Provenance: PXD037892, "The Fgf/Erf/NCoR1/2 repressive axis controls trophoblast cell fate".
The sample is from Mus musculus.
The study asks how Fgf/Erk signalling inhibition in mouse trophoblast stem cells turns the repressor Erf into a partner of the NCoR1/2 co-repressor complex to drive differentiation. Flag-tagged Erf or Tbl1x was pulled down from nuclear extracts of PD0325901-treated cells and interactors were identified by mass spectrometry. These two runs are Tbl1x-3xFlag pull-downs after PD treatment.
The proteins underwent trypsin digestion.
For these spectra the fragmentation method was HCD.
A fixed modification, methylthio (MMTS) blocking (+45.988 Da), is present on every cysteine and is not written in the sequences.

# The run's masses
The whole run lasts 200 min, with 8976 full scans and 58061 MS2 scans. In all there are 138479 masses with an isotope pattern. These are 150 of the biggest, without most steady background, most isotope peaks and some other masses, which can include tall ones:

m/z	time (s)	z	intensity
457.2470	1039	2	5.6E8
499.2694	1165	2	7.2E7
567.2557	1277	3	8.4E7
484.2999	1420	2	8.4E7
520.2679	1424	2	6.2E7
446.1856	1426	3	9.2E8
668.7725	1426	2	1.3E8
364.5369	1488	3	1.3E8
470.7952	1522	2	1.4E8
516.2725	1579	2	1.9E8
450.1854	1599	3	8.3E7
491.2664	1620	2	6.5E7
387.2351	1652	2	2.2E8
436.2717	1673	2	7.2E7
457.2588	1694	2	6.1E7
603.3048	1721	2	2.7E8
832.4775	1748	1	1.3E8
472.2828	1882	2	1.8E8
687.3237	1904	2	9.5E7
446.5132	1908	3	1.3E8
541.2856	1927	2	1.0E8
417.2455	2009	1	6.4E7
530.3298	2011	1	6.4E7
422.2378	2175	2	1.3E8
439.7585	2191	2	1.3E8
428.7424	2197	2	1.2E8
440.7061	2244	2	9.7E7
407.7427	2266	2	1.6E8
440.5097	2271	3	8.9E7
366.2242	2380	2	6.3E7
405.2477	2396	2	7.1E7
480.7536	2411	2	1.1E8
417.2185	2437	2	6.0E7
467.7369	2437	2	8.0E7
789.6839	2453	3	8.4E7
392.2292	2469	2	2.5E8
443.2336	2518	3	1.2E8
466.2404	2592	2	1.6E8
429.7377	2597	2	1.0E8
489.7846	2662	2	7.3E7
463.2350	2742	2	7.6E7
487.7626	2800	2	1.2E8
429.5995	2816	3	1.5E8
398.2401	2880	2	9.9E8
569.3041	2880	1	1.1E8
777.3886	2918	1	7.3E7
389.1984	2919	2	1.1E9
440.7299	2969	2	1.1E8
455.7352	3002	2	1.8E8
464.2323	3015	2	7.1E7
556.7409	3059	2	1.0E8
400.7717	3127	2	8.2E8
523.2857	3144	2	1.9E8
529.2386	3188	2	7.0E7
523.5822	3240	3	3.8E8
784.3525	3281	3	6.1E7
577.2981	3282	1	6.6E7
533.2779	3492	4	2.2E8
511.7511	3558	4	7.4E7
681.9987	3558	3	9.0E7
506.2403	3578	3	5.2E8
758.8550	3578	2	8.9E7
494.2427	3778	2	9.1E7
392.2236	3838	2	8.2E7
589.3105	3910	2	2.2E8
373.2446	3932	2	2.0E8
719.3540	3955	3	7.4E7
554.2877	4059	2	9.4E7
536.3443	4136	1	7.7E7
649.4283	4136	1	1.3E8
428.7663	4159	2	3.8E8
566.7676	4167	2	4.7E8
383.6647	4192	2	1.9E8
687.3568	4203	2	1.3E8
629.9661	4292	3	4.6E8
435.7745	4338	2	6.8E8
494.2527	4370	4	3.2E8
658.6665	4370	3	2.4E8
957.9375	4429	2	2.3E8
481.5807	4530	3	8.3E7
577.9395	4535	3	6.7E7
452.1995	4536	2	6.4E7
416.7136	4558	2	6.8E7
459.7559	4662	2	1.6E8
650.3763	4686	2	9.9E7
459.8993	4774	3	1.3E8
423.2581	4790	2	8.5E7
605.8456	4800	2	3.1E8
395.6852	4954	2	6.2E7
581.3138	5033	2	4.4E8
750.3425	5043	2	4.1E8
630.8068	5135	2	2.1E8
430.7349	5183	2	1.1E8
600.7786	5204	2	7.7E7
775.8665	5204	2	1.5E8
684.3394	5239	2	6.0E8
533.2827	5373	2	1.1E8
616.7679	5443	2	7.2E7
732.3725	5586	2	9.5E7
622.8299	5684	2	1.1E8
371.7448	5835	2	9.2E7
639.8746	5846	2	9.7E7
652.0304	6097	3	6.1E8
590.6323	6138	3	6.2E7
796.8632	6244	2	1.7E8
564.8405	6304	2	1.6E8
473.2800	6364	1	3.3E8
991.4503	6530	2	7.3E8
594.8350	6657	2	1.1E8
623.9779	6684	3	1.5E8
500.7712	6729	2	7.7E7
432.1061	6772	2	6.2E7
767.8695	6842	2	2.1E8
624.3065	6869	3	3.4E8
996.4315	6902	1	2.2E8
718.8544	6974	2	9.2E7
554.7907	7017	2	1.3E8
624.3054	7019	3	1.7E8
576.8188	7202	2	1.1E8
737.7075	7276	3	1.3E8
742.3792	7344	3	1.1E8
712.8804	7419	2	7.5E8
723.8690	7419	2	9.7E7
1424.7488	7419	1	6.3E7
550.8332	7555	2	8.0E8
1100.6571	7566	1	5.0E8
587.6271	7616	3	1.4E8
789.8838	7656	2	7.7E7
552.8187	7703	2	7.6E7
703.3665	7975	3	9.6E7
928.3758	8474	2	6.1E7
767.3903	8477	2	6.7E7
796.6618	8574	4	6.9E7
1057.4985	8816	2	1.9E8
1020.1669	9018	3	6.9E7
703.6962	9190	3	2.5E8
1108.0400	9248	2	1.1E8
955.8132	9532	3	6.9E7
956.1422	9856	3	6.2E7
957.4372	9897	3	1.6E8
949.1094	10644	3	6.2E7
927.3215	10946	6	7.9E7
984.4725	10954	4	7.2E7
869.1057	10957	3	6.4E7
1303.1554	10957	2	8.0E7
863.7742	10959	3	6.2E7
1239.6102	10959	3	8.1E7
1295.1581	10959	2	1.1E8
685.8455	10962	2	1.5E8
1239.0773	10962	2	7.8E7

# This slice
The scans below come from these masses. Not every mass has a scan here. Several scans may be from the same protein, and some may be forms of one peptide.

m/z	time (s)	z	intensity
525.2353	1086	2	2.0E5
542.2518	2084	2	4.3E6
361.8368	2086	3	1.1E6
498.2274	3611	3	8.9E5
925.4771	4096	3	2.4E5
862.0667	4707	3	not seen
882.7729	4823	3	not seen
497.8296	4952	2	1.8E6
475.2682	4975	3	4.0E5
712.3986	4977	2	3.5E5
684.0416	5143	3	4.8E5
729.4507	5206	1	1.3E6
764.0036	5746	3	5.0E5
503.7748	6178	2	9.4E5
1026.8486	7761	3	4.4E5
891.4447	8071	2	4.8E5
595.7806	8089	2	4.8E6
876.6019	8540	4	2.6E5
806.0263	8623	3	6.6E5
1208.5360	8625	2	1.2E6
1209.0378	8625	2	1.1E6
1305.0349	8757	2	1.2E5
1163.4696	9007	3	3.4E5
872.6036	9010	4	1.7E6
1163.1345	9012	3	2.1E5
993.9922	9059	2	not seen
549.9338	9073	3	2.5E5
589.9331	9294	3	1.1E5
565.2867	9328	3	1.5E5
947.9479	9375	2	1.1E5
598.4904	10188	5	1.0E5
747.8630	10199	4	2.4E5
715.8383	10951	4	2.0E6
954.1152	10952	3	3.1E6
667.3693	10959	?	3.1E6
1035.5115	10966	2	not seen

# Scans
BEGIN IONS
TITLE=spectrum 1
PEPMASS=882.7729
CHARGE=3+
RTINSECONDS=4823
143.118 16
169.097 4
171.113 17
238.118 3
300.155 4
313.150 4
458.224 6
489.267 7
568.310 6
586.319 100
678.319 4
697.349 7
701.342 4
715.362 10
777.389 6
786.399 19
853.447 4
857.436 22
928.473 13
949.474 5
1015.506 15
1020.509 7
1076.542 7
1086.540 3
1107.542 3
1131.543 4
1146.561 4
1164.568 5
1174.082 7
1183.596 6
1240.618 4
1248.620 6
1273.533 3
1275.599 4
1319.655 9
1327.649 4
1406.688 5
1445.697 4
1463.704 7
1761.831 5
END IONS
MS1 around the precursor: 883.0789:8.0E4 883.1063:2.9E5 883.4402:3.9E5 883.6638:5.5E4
First choice: AVEPSEVQHVTAASGPASAAAEPPSTGK [very high, 99%]
Ions assigned: 143.118 is a(2) | 169.097 is int. PA | 171.113 is b(2) | 300.155 is b(3) | 313.150 is int. ASGP | 489.267 is y(5) | 568.310 is y(6)-H2O | 586.319 is y(6) | 678.319 is int. PSEVQH | 697.349 is y(7)-H2O | 715.362 is y(7) | 786.399 is y(8) | 857.436 is y(9) | 928.473 is y(10) | 1015.506 is y(11) | 1076.542 is b(10) | 1086.540 is y(12) | 1174.082 is y(25)^2+ | 1183.596 is y(13) | 1240.618 is y(14) | 1248.620 is b(12) | 1319.655 is b(13) | 1327.649 is y(15) | 1406.688 is b(14) | 1445.697 is b(15)-H2O | 1463.704 is b(15)

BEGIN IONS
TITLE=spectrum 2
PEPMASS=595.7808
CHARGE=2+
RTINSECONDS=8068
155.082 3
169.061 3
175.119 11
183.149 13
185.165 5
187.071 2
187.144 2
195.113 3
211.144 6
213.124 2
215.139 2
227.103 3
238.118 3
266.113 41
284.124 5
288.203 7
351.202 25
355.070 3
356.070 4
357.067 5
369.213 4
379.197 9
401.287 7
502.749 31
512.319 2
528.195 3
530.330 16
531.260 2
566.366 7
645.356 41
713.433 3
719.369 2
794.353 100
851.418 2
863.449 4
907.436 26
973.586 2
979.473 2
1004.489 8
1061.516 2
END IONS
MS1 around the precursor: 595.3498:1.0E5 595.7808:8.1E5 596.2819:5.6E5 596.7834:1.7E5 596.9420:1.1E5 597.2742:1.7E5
First choice: EGPLCDELIR [very high, 99%]
Ions assigned: 155.082 is int. GP | 169.061 is b(2)-H2O | 175.119 is y(1) | 183.149 is int. PL-CO | 187.071 is b(2) | 211.144 is int. PL | 266.113 is b(3)-H2O | 284.124 is b(3) | 288.203 is y(2) | 379.197 is b(4)-H2O | 401.287 is y(3) | 502.749 is y(8)^2+ | 512.319 is y(4)-H2O | 528.195 is b(5)-H2O | 530.330 is y(4) | 531.260 is y(9)^2+ | 645.356 is y(5) | 794.353 is y(6) | 907.436 is y(7) | 1004.489 is y(8) | 1061.516 is y(9)

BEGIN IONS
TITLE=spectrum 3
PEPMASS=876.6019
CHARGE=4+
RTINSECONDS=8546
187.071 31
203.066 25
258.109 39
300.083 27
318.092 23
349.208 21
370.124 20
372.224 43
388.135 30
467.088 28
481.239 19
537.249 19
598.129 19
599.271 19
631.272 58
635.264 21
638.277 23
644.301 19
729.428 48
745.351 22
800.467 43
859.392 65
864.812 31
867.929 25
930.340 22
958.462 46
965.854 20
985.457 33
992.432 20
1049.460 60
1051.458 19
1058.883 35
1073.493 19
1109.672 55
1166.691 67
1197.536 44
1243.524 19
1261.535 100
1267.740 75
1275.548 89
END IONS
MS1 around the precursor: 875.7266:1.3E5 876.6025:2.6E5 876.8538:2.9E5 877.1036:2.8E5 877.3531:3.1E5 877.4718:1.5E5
First choice: IEHTYTGGVDSDLGEAMSDCDPDGPLM(+15.99)CHTTK [high, 90%]
Ions assigned: 187.071 is int. GE | 203.066 is int. DS | 258.109 is int. GEA | 300.083 is int. DSD-H2O | 318.092 is int. DSD | 349.208 is y(3) | 467.088 is int. SDCD | 481.239 is b(4) | 537.249 is b(10)^2+ | 599.271 is y(11)-CH4SO^2+ | 631.272 is y(11)^2+ | 635.264 is y(5) | 638.277 is b(12)^2+ | 644.301 is b(5) | 745.351 is b(6) | 859.392 is b(8) | 958.462 is b(9) | 985.457 is y(9)-CH4SO | 992.432 is y(8) | 1049.460 is y(9) | 1073.493 is b(10) | 1197.536 is y(11)-CH4SO | 1243.524 is y(11)-H2O | 1261.535 is y(11) | 1275.548 is b(12)

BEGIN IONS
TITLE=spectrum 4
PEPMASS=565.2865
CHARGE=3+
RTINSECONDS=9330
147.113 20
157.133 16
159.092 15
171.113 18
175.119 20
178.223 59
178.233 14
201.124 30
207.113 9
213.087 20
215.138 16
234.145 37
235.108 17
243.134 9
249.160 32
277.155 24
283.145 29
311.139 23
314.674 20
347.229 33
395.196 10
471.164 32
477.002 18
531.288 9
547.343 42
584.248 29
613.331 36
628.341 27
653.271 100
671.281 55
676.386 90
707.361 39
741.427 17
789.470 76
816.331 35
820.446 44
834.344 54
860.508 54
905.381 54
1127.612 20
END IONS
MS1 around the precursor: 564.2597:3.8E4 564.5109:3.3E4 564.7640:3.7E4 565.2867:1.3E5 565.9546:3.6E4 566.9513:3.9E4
First choice: HSMDLSYALETVLSK [very high, 99%]
Ions assigned: 147.113 is y(1) | 201.124 is int. LS | 207.113 is int. YA-CO | 215.138 is y(4)-NH3^2+ | 234.145 is y(2) | 235.108 is int. YA | 243.134 is int. LE | 347.229 is y(3) | 471.164 is b(4) | 547.343 is y(5) | 584.248 is b(5) | 653.271 is b(6)-H2O | 671.281 is b(6) | 676.386 is y(6) | 789.470 is y(7) | 816.331 is b(7)-H2O | 834.344 is b(7) | 860.508 is y(8) | 905.381 is b(8)

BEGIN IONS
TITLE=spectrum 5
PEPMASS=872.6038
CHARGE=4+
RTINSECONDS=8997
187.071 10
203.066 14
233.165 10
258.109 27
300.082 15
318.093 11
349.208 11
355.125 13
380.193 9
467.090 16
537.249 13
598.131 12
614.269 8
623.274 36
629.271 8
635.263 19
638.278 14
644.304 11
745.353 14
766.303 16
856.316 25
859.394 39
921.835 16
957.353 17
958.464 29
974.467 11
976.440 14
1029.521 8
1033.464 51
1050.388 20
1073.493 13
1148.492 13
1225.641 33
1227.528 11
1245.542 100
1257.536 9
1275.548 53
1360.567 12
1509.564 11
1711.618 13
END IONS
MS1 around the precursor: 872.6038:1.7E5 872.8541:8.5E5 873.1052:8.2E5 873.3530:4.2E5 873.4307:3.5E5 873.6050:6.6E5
Compared with scan 3, the neutral mass is about 15.99 Da lighter. Shared peaks include that scan's b(8), b(9), b(10), b(10)^2+, b(12), b(12)^2+, y(3) and y(5). Shifted by that mass, divided by the ion's charge: that scan's y(8) to 976.440, y(9) to 1033.464, y(11) to 1245.542, y(11)^2+ to 623.274.
First choice: IEHTYTGGVDSDLGEAMSDCDPDGPLMCHTTK [very high, 99%]
Ions assigned: 187.071 is int. GE | 203.066 is int. DS | 258.109 is int. GEA | 300.082 is int. DSD-H2O | 318.093 is int. DSD | 349.208 is y(3) | 380.193 is b(3) | 467.090 is int. SDCD | 537.249 is b(10)^2+ | 614.269 is y(11)-H2O^2+ | 623.274 is y(11)^2+ | 629.271 is b(12)-H2O^2+ | 635.263 is y(5) | 638.278 is b(12)^2+ | 644.304 is b(5) | 745.353 is b(6) | 766.303 is y(6) | 856.316 is y(15)^2+ | 859.394 is b(8) | 921.835 is y(16)^2+ | 957.353 is y(17)^2+ | 958.464 is b(9) | 976.440 is y(8) | 1033.464 is y(9) | 1050.388 is y(19)^2+ | 1073.493 is b(10) | 1148.492 is y(10) | 1227.528 is y(11)-H2O | 1245.542 is y(11) | 1257.536 is b(12)-H2O | 1275.548 is b(12) | 1360.567 is y(12) | 1509.564 is y(13) | 1711.618 is y(15)

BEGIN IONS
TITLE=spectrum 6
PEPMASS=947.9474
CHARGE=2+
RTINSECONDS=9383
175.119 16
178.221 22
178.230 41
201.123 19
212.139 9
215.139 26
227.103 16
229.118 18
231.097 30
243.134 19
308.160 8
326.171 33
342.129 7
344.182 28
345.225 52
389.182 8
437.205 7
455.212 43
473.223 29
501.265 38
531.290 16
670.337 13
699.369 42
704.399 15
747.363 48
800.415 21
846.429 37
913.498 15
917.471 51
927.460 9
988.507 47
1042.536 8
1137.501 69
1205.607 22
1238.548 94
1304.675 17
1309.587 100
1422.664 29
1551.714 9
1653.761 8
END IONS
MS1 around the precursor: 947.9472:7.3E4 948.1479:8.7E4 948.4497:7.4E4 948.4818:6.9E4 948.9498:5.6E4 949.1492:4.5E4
First choice: EITELATCAAVSEADIGR [very high, 99%]
Ions assigned: 175.119 is y(1) | 201.123 is int. DI-CO | 215.139 is a(2) | 229.118 is int. DI | 231.097 is int. TE | 243.134 is b(2) | 326.171 is b(3)-H2O | 344.182 is b(3) | 345.225 is y(3) | 455.212 is b(4)-H2O | 473.223 is b(4) | 531.290 is y(5) | 747.363 is y(7) | 846.429 is y(8) | 917.471 is y(9) | 988.507 is y(10) | 1137.501 is y(11) | 1238.548 is y(12) | 1309.587 is y(13) | 1422.664 is y(14) | 1551.714 is y(15)

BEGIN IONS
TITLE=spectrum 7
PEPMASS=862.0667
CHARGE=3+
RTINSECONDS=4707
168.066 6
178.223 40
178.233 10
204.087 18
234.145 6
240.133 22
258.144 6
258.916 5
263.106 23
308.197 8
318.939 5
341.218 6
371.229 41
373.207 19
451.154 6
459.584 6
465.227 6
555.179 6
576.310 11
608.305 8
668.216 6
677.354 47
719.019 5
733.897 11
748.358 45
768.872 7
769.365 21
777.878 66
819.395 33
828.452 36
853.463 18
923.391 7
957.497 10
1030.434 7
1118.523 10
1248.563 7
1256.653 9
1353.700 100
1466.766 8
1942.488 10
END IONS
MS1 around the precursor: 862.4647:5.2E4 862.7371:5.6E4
First choice: SEGQLNGETNPPIEGNQAGDTAASAR [low, 60%]
Ions assigned: 308.197 is int. PPI | 465.227 is y(10)-H2O^2+ | 576.310 is y(6) | 608.305 is int. PPIEGN | 748.358 is y(8) | 768.872 is y(16)-H2O^2+ | 769.365 is y(16)-NH3^2+ | 777.878 is y(16)^2+ | 819.395 is y(9) | 1030.434 is b(10) | 1118.523 is y(12)
Probable second peptide in the scan: EKLPGELEPVQAAQSK [z=2] - 234.145 is y(2) | 258.144 is b(2) | 371.229 is b(3) | 828.452 is y(8) | 957.497 is y(9) | 1256.653 is y(12) | 1353.700 is y(13)

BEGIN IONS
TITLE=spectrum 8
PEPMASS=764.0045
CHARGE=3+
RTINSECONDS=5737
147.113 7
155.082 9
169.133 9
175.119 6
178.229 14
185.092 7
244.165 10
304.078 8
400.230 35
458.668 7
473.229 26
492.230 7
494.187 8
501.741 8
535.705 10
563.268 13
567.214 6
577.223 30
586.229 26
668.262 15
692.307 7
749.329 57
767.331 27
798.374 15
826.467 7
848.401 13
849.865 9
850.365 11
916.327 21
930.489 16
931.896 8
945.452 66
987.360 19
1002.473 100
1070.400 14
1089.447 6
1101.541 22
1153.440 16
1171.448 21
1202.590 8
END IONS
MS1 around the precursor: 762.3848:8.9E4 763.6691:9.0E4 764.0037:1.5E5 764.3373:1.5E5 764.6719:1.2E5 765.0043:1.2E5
First choice: DAEHNTVCATTVGPVGEASEEK [very high, 99%]
Ions assigned: 147.113 is y(1) | 155.082 is int. GP | 458.668 is b(8)^2+ | 473.229 is y(9)^2+ | 492.230 is y(4) | 494.187 is b(9)^2+ | 501.741 is y(10)^2+ | 535.705 is b(10)-H2O^2+ | 563.268 is y(5) | 567.214 is b(5) | 586.229 is b(11)-H2O^2+ | 668.262 is b(6) | 692.307 is y(6) | 749.329 is y(7) | 767.331 is b(7) | 848.401 is y(8) | 916.327 is b(8) | 945.452 is y(9) | 987.360 is b(9) | 1002.473 is y(10) | 1070.400 is b(10)-H2O | 1101.541 is y(11) | 1171.448 is b(11)-H2O | 1202.590 is y(12)

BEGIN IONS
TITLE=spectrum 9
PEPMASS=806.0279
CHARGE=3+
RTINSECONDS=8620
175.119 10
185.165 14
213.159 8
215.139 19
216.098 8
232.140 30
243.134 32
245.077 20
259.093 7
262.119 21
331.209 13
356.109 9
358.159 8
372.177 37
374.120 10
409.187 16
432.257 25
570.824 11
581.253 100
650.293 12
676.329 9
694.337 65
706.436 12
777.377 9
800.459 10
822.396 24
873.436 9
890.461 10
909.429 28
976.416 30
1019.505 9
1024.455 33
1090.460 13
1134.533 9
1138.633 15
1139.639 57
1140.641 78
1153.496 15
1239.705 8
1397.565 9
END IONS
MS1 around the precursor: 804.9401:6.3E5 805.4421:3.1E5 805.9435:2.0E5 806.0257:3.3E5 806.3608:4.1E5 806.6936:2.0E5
First choice: VLGENYTLEDEEDSQICTVGR [very high, 99%]
Ions assigned: 175.119 is y(1) | 185.165 is a(2) | 213.159 is b(2) | 215.139 is int. TL | 216.098 is int. SQ | 232.140 is y(2) | 243.134 is int. LE | 245.077 is int. ED | 259.093 is int. EE | 331.209 is y(3) | 356.109 is int. EDE-H2O | 358.159 is int. LED | 374.120 is int. EDE | 432.257 is y(4) | 581.253 is y(5) | 676.329 is b(6) | 694.337 is y(6) | 777.377 is b(7) | 822.396 is y(7) | 873.436 is b(8)-NH3 | 890.461 is b(8) | 909.429 is y(8) | 1019.505 is b(9) | 1024.455 is y(9) | 1134.533 is b(10) | 1153.496 is y(10) | 1397.565 is y(12)

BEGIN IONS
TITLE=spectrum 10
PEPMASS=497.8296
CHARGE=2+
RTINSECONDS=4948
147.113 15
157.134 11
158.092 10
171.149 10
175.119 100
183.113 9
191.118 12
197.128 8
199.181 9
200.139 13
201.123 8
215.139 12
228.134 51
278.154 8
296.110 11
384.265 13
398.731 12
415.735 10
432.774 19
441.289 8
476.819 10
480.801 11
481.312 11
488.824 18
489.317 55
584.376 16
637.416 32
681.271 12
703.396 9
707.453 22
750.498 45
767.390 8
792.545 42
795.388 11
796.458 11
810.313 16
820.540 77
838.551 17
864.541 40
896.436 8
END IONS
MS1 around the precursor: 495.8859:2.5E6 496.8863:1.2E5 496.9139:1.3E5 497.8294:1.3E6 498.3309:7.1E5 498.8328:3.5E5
First choice: LNIRPLLR [high, 95%]
Ions assigned: 158.092 is y(1)-NH3 | 175.119 is y(1) | 200.139 is a(2) | 228.134 is b(2) | 384.265 is y(6)^2+ | 432.774 is y(7)-NH3^2+ | 441.289 is y(7)^2+ | 481.312 is y(4)-NH3 | 488.824 is precursor-H2O^2+ | 489.317 is precursor-NH3^2+ | 637.416 is y(5)-NH3 | 707.453 is b(6) | 750.498 is y(6)-NH3 | 792.545 is a(7) | 820.540 is b(7) | 864.541 is y(7)-NH3

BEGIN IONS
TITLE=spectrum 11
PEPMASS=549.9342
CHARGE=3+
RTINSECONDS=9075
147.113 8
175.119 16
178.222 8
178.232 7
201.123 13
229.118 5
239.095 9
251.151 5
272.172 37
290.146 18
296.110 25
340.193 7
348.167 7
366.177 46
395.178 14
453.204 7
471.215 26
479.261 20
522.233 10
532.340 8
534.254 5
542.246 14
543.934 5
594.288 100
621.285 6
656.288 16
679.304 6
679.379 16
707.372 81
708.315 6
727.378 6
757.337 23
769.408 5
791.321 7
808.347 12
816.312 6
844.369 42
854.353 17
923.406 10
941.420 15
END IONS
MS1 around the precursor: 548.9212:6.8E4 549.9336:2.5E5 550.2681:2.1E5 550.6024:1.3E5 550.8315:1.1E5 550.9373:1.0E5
First choice: DIHLDLPSTNFVCK [very high, 99%]
Ions assigned: 147.113 is y(1) | 201.123 is a(2) | 229.118 is b(2) | 251.151 is int. IH | 296.110 is y(2) | 348.167 is b(3)-H2O | 366.177 is b(3) | 395.178 is y(3) | 471.215 is y(8)^2+ | 479.261 is b(4) | 542.246 is y(4) | 543.934 is precursor-H2O^3+ | 594.288 is b(5) | 656.288 is y(5) | 679.379 is a(6) | 707.372 is b(6) | 757.337 is y(6) | 844.369 is y(7) | 923.406 is y(8)-H2O | 941.420 is y(8)

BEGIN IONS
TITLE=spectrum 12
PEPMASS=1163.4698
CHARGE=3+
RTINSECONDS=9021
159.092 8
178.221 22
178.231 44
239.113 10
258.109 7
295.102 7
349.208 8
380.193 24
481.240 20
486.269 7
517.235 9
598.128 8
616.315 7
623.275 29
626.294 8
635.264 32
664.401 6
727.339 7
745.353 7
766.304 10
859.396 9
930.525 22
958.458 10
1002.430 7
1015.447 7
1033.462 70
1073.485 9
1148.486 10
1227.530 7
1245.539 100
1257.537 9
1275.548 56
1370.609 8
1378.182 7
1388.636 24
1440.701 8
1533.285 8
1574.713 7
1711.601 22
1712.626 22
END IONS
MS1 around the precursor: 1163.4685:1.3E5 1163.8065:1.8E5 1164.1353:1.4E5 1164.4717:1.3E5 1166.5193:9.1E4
First choice: IEHTYTGGVDSDLGEAMSDCDPDGPLMCHTTK selected as M+1 [very high, 99%]
Ions assigned: 239.113 is int. HT | 258.109 is int. GEA | 349.208 is y(3) | 380.193 is b(3) | 481.240 is b(4) | 486.269 is y(4) | 517.235 is y(9)^2+ | 623.275 is y(11)^2+ | 626.294 is b(5)-H2O | 635.264 is y(5) | 727.339 is b(6)-H2O | 745.353 is b(6) | 766.304 is y(6) | 859.396 is b(8) | 958.458 is b(9) | 1015.447 is y(9)-H2O | 1033.462 is y(9) | 1073.485 is b(10) | 1148.486 is y(10) | 1227.530 is y(11)-H2O | 1245.539 is y(11) | 1257.537 is b(12)-H2O | 1275.548 is b(12) | 1370.609 is b(13)-H2O | 1388.636 is b(13) | 1574.713 is b(15)

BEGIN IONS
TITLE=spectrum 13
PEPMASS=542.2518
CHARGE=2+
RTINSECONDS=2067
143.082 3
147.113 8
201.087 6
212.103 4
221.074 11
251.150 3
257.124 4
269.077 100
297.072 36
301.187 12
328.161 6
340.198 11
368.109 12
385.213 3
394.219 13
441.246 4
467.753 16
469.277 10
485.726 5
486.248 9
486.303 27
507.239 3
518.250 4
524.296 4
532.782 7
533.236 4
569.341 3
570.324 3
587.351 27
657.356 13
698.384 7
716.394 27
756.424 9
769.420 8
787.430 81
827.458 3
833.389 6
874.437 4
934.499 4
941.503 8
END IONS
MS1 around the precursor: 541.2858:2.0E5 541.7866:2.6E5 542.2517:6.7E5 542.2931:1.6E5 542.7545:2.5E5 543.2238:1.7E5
First choice: CFAETPNKK [very high, 99%]
Ions assigned: 147.113 is y(1) | 201.087 is int. AE | 212.103 is int. PN | 269.077 is a(2) | 297.072 is b(2) | 340.198 is int. PNK | 368.109 is b(3) | 385.213 is y(7)-H2O^2+ | 394.219 is y(7)^2+ | 441.246 is int. TPNK | 467.753 is y(8)^2+ | 469.277 is y(4)-NH3 | 486.303 is y(4) | 569.341 is y(5)-H2O | 570.324 is y(5)-NH3 | 587.351 is y(5) | 698.384 is y(6)-H2O | 716.394 is y(6) | 769.420 is y(7)-H2O | 787.430 is y(7) | 934.499 is y(8)

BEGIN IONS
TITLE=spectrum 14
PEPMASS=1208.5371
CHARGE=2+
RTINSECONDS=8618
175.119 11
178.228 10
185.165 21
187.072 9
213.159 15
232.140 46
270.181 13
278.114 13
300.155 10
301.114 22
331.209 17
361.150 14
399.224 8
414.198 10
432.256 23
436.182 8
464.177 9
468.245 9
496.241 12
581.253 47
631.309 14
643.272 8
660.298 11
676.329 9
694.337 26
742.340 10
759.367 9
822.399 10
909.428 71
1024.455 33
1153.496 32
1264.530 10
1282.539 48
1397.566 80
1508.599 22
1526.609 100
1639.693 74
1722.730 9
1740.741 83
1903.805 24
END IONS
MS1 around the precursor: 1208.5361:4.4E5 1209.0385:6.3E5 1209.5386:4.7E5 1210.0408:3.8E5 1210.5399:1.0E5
The same neutral mass as scan 9, in a different charge state and at about the same time. Recurring here: scan 9's y(4), y(5), y(6), y(7), y(8), y(9), y(10) and y(12).
First choice: VLGENYTLEDEEDSQICTVGR [very high, 99%]
Ions assigned: 175.119 is y(1) | 185.165 is a(2) | 187.072 is int. GE | 213.159 is b(2) | 232.140 is y(2) | 270.181 is b(3) | 278.114 is int. NY | 300.155 is int. LGE | 301.114 is int. GEN | 331.209 is y(3) | 399.224 is b(4) | 414.198 is int. LGEN | 432.256 is y(4) | 464.177 is int. GENY | 496.241 is b(5)-NH3 | 581.253 is y(5) | 676.329 is b(6) | 694.337 is y(6) | 759.367 is b(7)-H2O | 822.399 is y(7) | 909.428 is y(8) | 1024.455 is y(9) | 1153.496 is y(10) | 1264.530 is y(11)-H2O | 1282.539 is y(11) | 1397.566 is y(12) | 1508.599 is y(13)-H2O | 1526.609 is y(13) | 1639.693 is y(14) | 1722.730 is b(15) | 1740.741 is y(15) | 1903.805 is y(16)

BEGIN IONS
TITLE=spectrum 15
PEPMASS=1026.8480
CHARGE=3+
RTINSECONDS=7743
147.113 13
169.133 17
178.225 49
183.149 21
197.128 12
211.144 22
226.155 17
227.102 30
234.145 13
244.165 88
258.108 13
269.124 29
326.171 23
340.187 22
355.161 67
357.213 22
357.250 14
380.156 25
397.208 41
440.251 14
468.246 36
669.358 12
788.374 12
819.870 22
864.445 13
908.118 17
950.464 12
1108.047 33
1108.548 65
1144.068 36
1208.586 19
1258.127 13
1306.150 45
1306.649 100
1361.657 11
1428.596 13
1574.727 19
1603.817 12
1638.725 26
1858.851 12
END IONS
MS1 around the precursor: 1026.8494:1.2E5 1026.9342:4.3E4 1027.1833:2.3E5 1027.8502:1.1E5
First choice: LPEQPVEAPSEIADSSMTRPQESLELPK [high, 90%]
Ions assigned: 147.113 is y(1) | 183.149 is a(2) | 211.144 is b(2) | 226.155 is y(2)-H2O | 244.165 is y(2) | 326.171 is int. PVE | 340.187 is b(3) | 355.161 is int. PEQ | 357.250 is y(3) | 397.208 is int. PVEA | 440.251 is a(4) | 468.246 is b(4) | 864.445 is b(8) | 1108.047 is y(20)^2+ | 1108.548 is y(20)^2+ isotope | 1306.150 is y(24)^2+ | 1306.649 is y(24)^2+ isotope | 1361.657 is b(25)^2+

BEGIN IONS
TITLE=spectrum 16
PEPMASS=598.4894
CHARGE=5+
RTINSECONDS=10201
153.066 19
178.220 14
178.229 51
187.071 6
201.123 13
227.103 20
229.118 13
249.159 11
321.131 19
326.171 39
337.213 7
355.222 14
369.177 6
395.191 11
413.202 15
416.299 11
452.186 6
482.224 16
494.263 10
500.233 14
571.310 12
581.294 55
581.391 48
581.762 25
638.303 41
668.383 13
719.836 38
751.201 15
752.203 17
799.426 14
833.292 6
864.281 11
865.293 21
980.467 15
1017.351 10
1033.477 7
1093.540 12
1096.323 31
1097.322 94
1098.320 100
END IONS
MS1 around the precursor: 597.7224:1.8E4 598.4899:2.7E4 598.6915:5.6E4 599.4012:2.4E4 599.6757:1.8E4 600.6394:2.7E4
First choice: VEESGEHVILGTGELYLDCVMHDLRK [high, 90%]
Ions assigned: 201.123 is a(2) | 229.118 is b(2) | 416.299 is y(3) | 581.762 is y(9)^2+ | 638.303 is y(10)^2+ | 668.383 is y(5) | 719.836 is y(11)^2+ | 799.426 is y(6) | 980.467 is b(9) | 1093.540 is b(10)

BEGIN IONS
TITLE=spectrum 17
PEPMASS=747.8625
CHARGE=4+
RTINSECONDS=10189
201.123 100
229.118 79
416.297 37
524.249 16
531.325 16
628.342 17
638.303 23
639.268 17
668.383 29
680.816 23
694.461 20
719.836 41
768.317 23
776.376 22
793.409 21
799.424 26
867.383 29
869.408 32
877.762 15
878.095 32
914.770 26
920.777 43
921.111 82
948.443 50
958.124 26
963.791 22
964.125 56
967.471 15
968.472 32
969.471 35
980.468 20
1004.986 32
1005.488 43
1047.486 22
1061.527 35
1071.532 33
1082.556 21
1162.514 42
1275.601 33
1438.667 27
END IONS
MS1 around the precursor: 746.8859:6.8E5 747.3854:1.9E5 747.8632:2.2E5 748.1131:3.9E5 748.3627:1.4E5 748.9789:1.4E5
Same neutral mass as scan 16, at another charge and at about the same time. Shared peaks include scan 16's b(2), b(9), y(3), y(5), y(6), y(10)^2+ and y(11)^2+.
First choice: VEESGEHVILGTGELYLDCVMHDLRK [very high, 99%]
Ions assigned: 201.123 is a(2) | 229.118 is b(2) | 416.297 is y(3) | 524.249 is y(8)^2+ | 531.325 is y(4) | 638.303 is y(10)^2+ | 668.383 is y(5) | 719.836 is y(11)^2+ | 768.317 is b(7) | 776.376 is y(12)^2+ | 799.424 is y(6) | 867.383 is b(8) | 869.408 is y(14)^2+ | 877.762 is y(23)^3+ | 878.095 is y(23)^3+ isotope | 920.777 is y(24)^3+ | 921.111 is y(24)^3+ isotope | 948.443 is y(16)^2+ | 963.791 is y(25)^3+ | 964.125 is y(25)^3+ isotope | 980.468 is b(9) | 1004.986 is y(17)^2+ | 1005.488 is y(17)^2+ isotope | 1047.486 is y(8) | 1061.527 is y(18)^2+ | 1162.514 is y(9) | 1275.601 is y(10) | 1438.667 is y(11)

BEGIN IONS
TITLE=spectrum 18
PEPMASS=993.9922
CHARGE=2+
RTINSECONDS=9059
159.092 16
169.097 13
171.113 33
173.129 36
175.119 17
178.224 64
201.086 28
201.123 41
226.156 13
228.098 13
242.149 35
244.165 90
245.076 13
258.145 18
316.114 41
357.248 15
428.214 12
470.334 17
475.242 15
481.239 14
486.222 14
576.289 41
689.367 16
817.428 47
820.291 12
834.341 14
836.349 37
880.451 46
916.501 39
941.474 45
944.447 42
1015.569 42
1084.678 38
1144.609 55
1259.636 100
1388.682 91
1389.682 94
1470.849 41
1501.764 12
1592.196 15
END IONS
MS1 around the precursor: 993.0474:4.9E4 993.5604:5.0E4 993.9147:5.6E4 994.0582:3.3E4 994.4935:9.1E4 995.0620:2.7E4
First choice: GLAEDIEN(+0.98)EVVQITWNR [very high, 99%]
Ions assigned: 159.092 is imm(W) | 171.113 is b(2) | 175.119 is y(1) | 201.086 is int. AE | 242.149 is b(3) | 245.076 is int. ED | 316.114 is int. AED | 475.242 is y(3) | 486.222 is b(5) | 576.289 is y(4) | 689.367 is y(5) | 817.428 is y(6) | 916.501 is y(7) | 1015.569 is y(8) | 1144.609 is y(9) | 1259.636 is y(10) | 1388.682 is y(11) | 1389.682 is y(11) isotope | 1501.764 is y(12)

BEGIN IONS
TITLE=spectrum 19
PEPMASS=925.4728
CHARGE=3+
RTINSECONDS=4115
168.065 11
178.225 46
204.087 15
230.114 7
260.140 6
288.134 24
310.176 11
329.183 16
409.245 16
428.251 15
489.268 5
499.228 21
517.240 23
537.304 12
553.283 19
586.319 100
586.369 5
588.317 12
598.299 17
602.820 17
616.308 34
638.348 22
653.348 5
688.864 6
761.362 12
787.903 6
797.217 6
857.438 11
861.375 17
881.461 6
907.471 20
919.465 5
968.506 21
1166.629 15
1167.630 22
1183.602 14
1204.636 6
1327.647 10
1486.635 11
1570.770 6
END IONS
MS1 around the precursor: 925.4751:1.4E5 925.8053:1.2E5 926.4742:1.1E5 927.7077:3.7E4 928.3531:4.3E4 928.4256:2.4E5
Compared with scan 1, the neutral mass is about 128.10 Da heavier. Shared peaks include that scan's y(5), y(6), y(9), y(13) and y(15). Shifted by that mass: that scan's b(3) to 428.251 (b(4) here), b(10) to 1204.636 (b(11) here).
First choice: KAVEPSEVQHVTAASGPASAAAEPPSTGK [high, 90%]
Ions assigned: 230.114 is int. AAS | 428.251 is b(4) | 489.268 is y(5) | 553.283 is b(10)^2+ | 586.319 is y(6) | 602.820 is b(11)^2+ | 653.348 is b(12)^2+ | 688.864 is b(13)^2+ | 787.903 is b(16)-NH3^2+ | 857.438 is y(9) | 919.465 is precursor-H2O^3+ | 968.506 is b(9) | 1183.602 is y(13) | 1204.636 is b(11) | 1327.647 is y(15) | 1570.770 is y(18)

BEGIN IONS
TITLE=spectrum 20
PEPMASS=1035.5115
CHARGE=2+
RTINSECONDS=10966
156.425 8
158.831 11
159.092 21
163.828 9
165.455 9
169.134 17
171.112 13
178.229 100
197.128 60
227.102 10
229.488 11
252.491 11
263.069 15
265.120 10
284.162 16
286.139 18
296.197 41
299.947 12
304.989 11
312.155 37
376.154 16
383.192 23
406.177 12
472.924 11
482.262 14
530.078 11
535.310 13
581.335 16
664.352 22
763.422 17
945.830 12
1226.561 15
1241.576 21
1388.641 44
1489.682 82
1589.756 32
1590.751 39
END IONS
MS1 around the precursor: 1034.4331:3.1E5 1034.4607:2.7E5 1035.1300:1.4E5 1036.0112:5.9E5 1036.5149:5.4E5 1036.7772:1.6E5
First choice: VADPVVTFCETVVETSSLK [very high, 99%]
Ions assigned: 171.112 is b(2) | 286.139 is b(3) | 296.197 is int. PVV | 312.155 is int. DPV | 383.192 is b(4) | 482.262 is b(5) | 535.310 is y(5) | 581.335 is b(6) | 664.352 is y(6) | 763.422 is y(7) | 1241.576 is y(11) | 1388.641 is y(12) | 1489.682 is y(13)

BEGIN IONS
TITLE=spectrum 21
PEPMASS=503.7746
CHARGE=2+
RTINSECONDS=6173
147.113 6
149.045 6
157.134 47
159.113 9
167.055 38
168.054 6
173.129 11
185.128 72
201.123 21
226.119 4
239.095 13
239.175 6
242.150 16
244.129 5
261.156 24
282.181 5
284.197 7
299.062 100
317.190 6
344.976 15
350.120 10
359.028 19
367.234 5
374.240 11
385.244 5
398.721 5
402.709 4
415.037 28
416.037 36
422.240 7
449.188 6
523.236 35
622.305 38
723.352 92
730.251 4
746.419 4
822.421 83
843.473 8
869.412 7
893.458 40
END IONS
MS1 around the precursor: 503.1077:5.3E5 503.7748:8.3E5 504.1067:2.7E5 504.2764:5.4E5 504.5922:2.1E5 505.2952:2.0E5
First choice: LAVTVCINK [very high, 99%]
Ions assigned: 147.113 is y(1) | 157.134 is a(2) | 173.129 is int. VT-CO | 185.128 is b(2) | 201.123 is int. VT | 244.129 is y(2)-NH3 | 261.156 is y(2) | 284.197 is b(3) | 350.120 is int. TVC | 367.234 is b(4)-H2O | 374.240 is y(3) | 385.244 is b(4) | 402.709 is y(7)-H2O^2+ | 449.188 is int. VTVC | 523.236 is y(4) | 622.305 is y(5) | 723.352 is y(6) | 822.421 is y(7) | 893.458 is y(8)

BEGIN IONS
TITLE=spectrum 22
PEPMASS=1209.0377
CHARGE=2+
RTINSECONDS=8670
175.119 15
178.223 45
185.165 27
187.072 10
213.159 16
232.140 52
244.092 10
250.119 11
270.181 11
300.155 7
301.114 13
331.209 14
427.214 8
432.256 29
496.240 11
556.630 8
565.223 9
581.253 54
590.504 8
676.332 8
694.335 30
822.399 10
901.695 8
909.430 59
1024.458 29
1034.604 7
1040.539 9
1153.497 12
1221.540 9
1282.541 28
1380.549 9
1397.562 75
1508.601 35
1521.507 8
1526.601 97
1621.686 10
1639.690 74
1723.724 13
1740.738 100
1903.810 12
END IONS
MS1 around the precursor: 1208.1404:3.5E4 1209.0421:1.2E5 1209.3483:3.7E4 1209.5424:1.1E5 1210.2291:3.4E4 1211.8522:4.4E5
First choice: VLGENYTLEDEEDSQICTVGR selected as M+1 [very high, 99%]
Ions assigned: 175.119 is y(1) | 185.165 is a(2) | 187.072 is int. GE | 213.159 is b(2) | 232.140 is y(2) | 244.092 is int. EN | 270.181 is b(3) | 300.155 is int. LGE | 301.114 is int. GEN | 331.209 is y(3) | 432.256 is y(4) | 496.240 is b(5)-NH3 | 581.253 is y(5) | 676.332 is b(6) | 694.335 is y(6) | 822.399 is y(7) | 909.430 is y(8) | 1024.458 is y(9) | 1153.497 is y(10) | 1282.541 is y(11) | 1380.549 is y(12)-NH3 | 1397.562 is y(12) | 1508.601 is y(13)-H2O | 1526.601 is y(13) | 1621.686 is y(14)-H2O | 1639.690 is y(14) | 1723.724 is y(15)-NH3 | 1740.738 is y(15) | 1903.810 is y(16)

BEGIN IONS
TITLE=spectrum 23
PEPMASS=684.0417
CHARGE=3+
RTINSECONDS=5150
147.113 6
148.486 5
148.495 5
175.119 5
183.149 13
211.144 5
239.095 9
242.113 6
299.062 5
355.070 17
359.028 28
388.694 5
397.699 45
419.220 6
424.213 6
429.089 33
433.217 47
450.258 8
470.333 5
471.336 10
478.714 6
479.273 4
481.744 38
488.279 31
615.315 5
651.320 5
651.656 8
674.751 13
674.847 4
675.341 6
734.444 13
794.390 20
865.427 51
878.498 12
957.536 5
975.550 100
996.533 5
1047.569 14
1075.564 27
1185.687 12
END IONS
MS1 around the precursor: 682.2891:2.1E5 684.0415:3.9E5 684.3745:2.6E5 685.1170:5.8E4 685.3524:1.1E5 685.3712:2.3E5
First choice: RGHVTQDAPIPGSPLYTIK [very high, 99%]
Ions assigned: 147.113 is y(1) | 183.149 is int. PI-CO | 211.144 is int. PI | 242.113 is int. PGS | 388.694 is b(7)-H2O^2+ | 397.699 is b(7)^2+ | 424.213 is b(8)-H2O^2+ | 433.217 is b(8)^2+ | 450.258 is b(4) | 479.273 is y(9)-H2O^2+ | 481.744 is b(9)^2+ | 488.279 is y(9)^2+ | 615.315 is int. PGSPLY | 734.444 is y(6) | 794.390 is b(7) | 865.427 is b(8) | 878.498 is y(8) | 957.536 is y(9)-H2O | 975.550 is y(9) | 1047.569 is a(10) | 1075.564 is b(10) | 1185.687 is y(11)

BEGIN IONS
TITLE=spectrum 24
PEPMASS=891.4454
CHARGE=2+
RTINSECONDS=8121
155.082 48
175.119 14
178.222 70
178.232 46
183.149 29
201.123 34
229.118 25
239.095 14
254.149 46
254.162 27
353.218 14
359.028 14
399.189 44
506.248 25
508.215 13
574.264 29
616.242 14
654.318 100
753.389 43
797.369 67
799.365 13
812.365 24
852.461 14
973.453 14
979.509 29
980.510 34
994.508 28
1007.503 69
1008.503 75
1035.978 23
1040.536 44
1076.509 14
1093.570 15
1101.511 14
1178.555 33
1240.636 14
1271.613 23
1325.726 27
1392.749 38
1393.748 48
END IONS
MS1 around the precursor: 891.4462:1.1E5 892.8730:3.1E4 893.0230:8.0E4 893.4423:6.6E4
First choice: not identified

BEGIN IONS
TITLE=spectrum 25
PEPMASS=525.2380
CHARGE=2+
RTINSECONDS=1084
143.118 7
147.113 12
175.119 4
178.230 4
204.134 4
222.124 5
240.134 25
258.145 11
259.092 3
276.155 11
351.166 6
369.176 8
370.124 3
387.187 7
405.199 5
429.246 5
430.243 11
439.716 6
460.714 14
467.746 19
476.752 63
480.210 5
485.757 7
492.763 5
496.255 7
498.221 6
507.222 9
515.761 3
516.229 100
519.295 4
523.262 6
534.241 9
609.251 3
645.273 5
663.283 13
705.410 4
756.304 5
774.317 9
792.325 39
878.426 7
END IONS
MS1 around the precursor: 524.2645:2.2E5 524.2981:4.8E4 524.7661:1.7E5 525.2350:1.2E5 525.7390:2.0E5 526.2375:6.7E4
First choice: EEEKEEEK [moderate, 75%]; EEKEEEEK [very low, 15%]
Two adjacent residues could be the other way round.
Ions assigned for the leading candidate: 147.113 is y(1) | 258.145 is y(2)-H2O | 259.092 is b(2) | 276.155 is y(2) | 370.124 is b(3)-H2O | 387.187 is y(3)-H2O | 405.199 is y(3) | 460.714 is y(7)^2+ | 498.221 is b(4)-H2O | 516.229 is b(4) | 534.241 is y(4) | 645.273 is b(5) | 756.304 is b(6)-H2O | 774.317 is b(6)

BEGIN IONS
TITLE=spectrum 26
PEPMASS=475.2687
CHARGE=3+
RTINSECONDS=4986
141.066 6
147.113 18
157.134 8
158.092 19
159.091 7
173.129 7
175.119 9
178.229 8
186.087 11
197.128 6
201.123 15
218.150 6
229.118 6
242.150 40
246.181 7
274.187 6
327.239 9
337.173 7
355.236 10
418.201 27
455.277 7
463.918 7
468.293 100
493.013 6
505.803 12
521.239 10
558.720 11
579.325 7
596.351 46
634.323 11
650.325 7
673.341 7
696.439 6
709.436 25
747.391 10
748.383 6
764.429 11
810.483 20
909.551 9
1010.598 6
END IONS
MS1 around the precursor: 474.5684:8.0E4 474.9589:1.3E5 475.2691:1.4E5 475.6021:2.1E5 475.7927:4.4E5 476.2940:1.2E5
First choice: NADLTVNSHLIVK [very high, 99%]
Ions assigned: 147.113 is y(1) | 158.092 is a(2) | 186.087 is b(2) | 246.181 is y(2) | 455.277 is y(8)^2+ | 505.803 is y(9)^2+ | 696.439 is y(6) | 810.483 is y(7) | 909.551 is y(8) | 1010.598 is y(9)
Probable second peptide in the scan: AGLLQPPVR [z=2] - 175.119 is y(1) | 242.150 is b(3) | 274.187 is y(2) | 355.236 is b(4) | 468.293 is y(4) | 596.351 is y(5) | 709.436 is y(6)

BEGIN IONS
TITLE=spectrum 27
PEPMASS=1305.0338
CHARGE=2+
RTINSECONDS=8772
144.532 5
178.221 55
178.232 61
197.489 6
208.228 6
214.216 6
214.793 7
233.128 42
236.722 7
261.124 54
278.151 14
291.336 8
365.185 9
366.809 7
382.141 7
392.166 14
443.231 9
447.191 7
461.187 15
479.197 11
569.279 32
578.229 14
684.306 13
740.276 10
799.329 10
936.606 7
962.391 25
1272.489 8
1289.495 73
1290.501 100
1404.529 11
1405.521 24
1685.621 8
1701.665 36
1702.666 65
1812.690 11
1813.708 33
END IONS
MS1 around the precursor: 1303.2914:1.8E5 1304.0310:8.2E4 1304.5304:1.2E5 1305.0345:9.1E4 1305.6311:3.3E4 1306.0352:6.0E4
First choice: no reliable match
Several fragments fit a peptide of similar m/z: GEPYMSIQPAEDPDDYDDGFSMK [z=2] - 278.151 is y(2) | 365.185 is y(3) | 447.191 is b(4) | 569.279 is y(5) | 578.229 is b(5) | 684.306 is y(6) | 799.329 is y(7) | 962.391 is y(8) | 1289.495 is y(11) | 1404.529 is y(12) | 1701.665 is y(15)

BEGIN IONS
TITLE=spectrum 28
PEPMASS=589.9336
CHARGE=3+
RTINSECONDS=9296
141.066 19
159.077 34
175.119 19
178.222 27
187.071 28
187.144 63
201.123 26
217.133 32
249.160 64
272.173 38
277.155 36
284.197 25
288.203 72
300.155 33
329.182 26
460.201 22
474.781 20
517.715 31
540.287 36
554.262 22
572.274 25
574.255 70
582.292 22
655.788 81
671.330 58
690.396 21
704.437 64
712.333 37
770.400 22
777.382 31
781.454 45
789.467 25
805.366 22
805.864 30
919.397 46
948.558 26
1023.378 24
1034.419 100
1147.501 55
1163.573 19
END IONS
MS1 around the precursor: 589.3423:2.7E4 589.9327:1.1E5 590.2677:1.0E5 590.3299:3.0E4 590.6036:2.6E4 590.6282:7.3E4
First choice: GTGELYLDCVMHDLR [very high, 99%]
Ions assigned: 141.066 is b(2)-H2O | 159.077 is b(2) | 175.119 is y(1) | 187.071 is int. GE | 249.160 is int. LY-CO | 277.155 is int. LY | 288.203 is y(2) | 300.155 is int. GEL | 460.201 is y(7)^2+ | 517.715 is y(8)^2+ | 540.287 is y(4) | 574.255 is y(9)^2+ | 655.788 is y(10)^2+ | 671.330 is y(5) | 712.333 is y(11)^2+ | 770.400 is y(6) | 805.366 is y(13)^2+ | 805.864 is y(13)^2+ isotope | 919.397 is y(7) | 1034.419 is y(8) | 1147.501 is y(9)

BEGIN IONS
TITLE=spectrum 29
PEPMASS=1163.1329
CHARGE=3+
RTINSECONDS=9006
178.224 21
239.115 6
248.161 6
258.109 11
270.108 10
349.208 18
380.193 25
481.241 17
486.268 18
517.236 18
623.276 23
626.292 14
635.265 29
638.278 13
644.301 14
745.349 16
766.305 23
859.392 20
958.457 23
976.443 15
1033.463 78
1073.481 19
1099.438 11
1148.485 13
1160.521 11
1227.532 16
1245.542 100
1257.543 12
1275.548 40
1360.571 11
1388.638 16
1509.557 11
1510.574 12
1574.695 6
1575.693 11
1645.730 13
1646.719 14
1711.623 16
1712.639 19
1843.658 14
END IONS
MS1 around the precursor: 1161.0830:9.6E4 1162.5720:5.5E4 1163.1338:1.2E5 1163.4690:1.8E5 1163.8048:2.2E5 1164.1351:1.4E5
Same neutral mass as scan 5, at another charge and at about the same time. Shared peaks include that scan's y(8), y(9), y(10), y(11), y(11)^2+, y(12), y(13) and y(15).
First choice: IEHTYTGGVDSDLGEAMSDCDPDGPLMCHTTK [very high, 99%]
Ions assigned: 239.115 is int. HT | 248.161 is y(2) | 258.109 is int. GEA | 270.108 is int. PDG | 349.208 is y(3) | 380.193 is b(3) | 481.241 is b(4) | 486.268 is y(4) | 517.236 is y(9)^2+ | 623.276 is y(11)^2+ | 626.292 is b(5)-H2O | 635.265 is y(5) | 638.278 is b(12)^2+ | 644.301 is b(5) | 745.349 is b(6) | 766.305 is y(6) | 859.392 is b(8) | 958.457 is b(9) | 976.443 is y(8) | 1033.463 is y(9) | 1073.481 is b(10) | 1148.485 is y(10) | 1160.521 is b(11) | 1227.532 is y(11)-H2O | 1245.542 is y(11) | 1257.543 is b(12)-H2O | 1275.548 is b(12) | 1360.571 is y(12) | 1388.638 is b(13) | 1509.557 is y(13) | 1574.695 is b(15) | 1575.693 is b(15) isotope | 1645.730 is b(16) | 1711.623 is y(15) | 1712.639 is y(15) isotope

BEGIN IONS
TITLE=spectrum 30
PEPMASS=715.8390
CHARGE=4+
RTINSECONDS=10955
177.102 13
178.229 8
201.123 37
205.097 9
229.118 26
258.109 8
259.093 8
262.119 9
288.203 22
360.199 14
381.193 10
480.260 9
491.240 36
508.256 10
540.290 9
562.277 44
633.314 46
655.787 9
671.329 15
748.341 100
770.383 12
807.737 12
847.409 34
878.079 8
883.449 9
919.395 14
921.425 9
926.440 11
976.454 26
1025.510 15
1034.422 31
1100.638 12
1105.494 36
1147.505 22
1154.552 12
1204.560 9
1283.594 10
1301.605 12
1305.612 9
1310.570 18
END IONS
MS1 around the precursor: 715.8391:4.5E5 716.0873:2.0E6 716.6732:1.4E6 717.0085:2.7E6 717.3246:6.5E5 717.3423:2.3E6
Compared with scan 16, the neutral mass is about 128.08 Da lighter. Shared peaks include scan 16's b(2). Shifted by that mass, divided by the ion's charge: that scan's y(5) to 540.290 (y(4) here), y(6) to 671.329 (y(5) here), y(11)^2+ to 655.787 (y(10)^2+ here).
First choice: VEESGEHVILGTGELYLDCVMHDLR [high, 90%]
Ions assigned: 201.123 is a(2) | 229.118 is b(2) | 288.203 is y(2) | 540.290 is y(4) | 655.787 is y(10)^2+ | 671.329 is y(5) | 878.079 is y(23)^3+ | 919.395 is y(7) | 1034.422 is y(8) | 1147.505 is y(9) | 1310.570 is y(10)

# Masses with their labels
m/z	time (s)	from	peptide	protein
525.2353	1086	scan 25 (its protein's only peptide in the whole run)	EEEKEEEK (uncertain)	Cfap251 (or a close relative), if the peptide is right (rests on one peptide)
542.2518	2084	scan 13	CFAETPNKK	Eftud2
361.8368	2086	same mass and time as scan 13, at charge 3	CFAETPNKK	Eftud2
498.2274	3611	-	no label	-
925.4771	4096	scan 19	KAVEPSEVQHVTAASGPASAAAEPPSTGK	Rsrc1
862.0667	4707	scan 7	SEGQLNGETNPPIEGNQAGDTAASAR (uncertain)	Son, if the peptide is right
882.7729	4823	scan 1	AVEPSEVQHVTAASGPASAAAEPPSTGK	Rsrc1
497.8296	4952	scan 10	LNIRPLLR	Eftud2
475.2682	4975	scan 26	NADLTVNSHLIVK	Son
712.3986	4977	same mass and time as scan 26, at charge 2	NADLTVNSHLIVK	Son
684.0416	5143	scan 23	RGHVTQDAPIPGSPLYTIK	Eftud2
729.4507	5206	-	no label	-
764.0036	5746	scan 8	DAEHNTVCATTVGPVGEASEEK	Son
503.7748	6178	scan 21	LAVTVCINK	Eftud2
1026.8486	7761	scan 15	LPEQPVEAPSEIADSSMTRPQESLELPK	Son
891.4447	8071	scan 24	no label	-
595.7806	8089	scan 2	EGPLCDELIR	Eftud2
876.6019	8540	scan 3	IEHTYTGGVDSDLGEAMSDCDPDGPLM(+15.99)CHTTK	Eftud2
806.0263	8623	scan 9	VLGENYTLEDEEDSQICTVGR	Eftud2
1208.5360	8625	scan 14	VLGENYTLEDEEDSQICTVGR	Eftud2
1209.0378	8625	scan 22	VLGENYTLEDEEDSQICTVGR selected as M+1	Eftud2
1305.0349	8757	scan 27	no label	-
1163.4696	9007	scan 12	IEHTYTGGVDSDLGEAMSDCDPDGPLMCHTTK selected as M+1	Eftud2
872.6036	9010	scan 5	IEHTYTGGVDSDLGEAMSDCDPDGPLMCHTTK	Eftud2
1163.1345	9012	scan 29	IEHTYTGGVDSDLGEAMSDCDPDGPLMCHTTK	Eftud2
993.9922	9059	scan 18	GLAEDIEN(+0.98)EVVQITWNR	Eftud2
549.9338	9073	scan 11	DIHLDLPSTNFVCK	Son
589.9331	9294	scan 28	GTGELYLDCVMHDLR	Eftud2
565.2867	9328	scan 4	HSMDLSYALETVLSK	Aar2
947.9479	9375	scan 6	EITELATCAAVSEADIGR	Son
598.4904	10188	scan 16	VEESGEHVILGTGELYLDCVMHDLRK	Eftud2
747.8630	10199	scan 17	VEESGEHVILGTGELYLDCVMHDLRK	Eftud2
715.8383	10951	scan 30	VEESGEHVILGTGELYLDCVMHDLR	Eftud2
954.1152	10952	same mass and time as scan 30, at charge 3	VEESGEHVILGTGELYLDCVMHDLR	Eftud2
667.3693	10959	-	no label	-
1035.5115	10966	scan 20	VADPVVTFCETVVETSSLK	Eftud2

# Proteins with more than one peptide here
- Scans 1 and 19: 2 peptides of Serine/Arginine-related protein 53 (Rsrc1, Q9DBU6). These scans cover residues 253-281 of its 334 residues.
- Scans 2, 3, 5, 9, 10, 12, 13, 14, 16, 17, 18, 20, 21, 22, 23, 28, 29 and 30: 12 peptides of 116 kDa U5 small nuclear ribonucleoprotein component (Eftud2, O08810). These scans cover residues 250-258, 409-416, 448-479, 508-528, 620-645, 654-681, 694-710, 775-784 and 853-871 of its 971 residues.
- Scans 6, 8, 11, 15 and 26: 5 peptides of Protein SON (Son, Q9QX47). These scans cover residues 334-361, 1560-1594, 1603-1620 and 1690-1703 of its 2444 residues. Scan 7 may belong here too.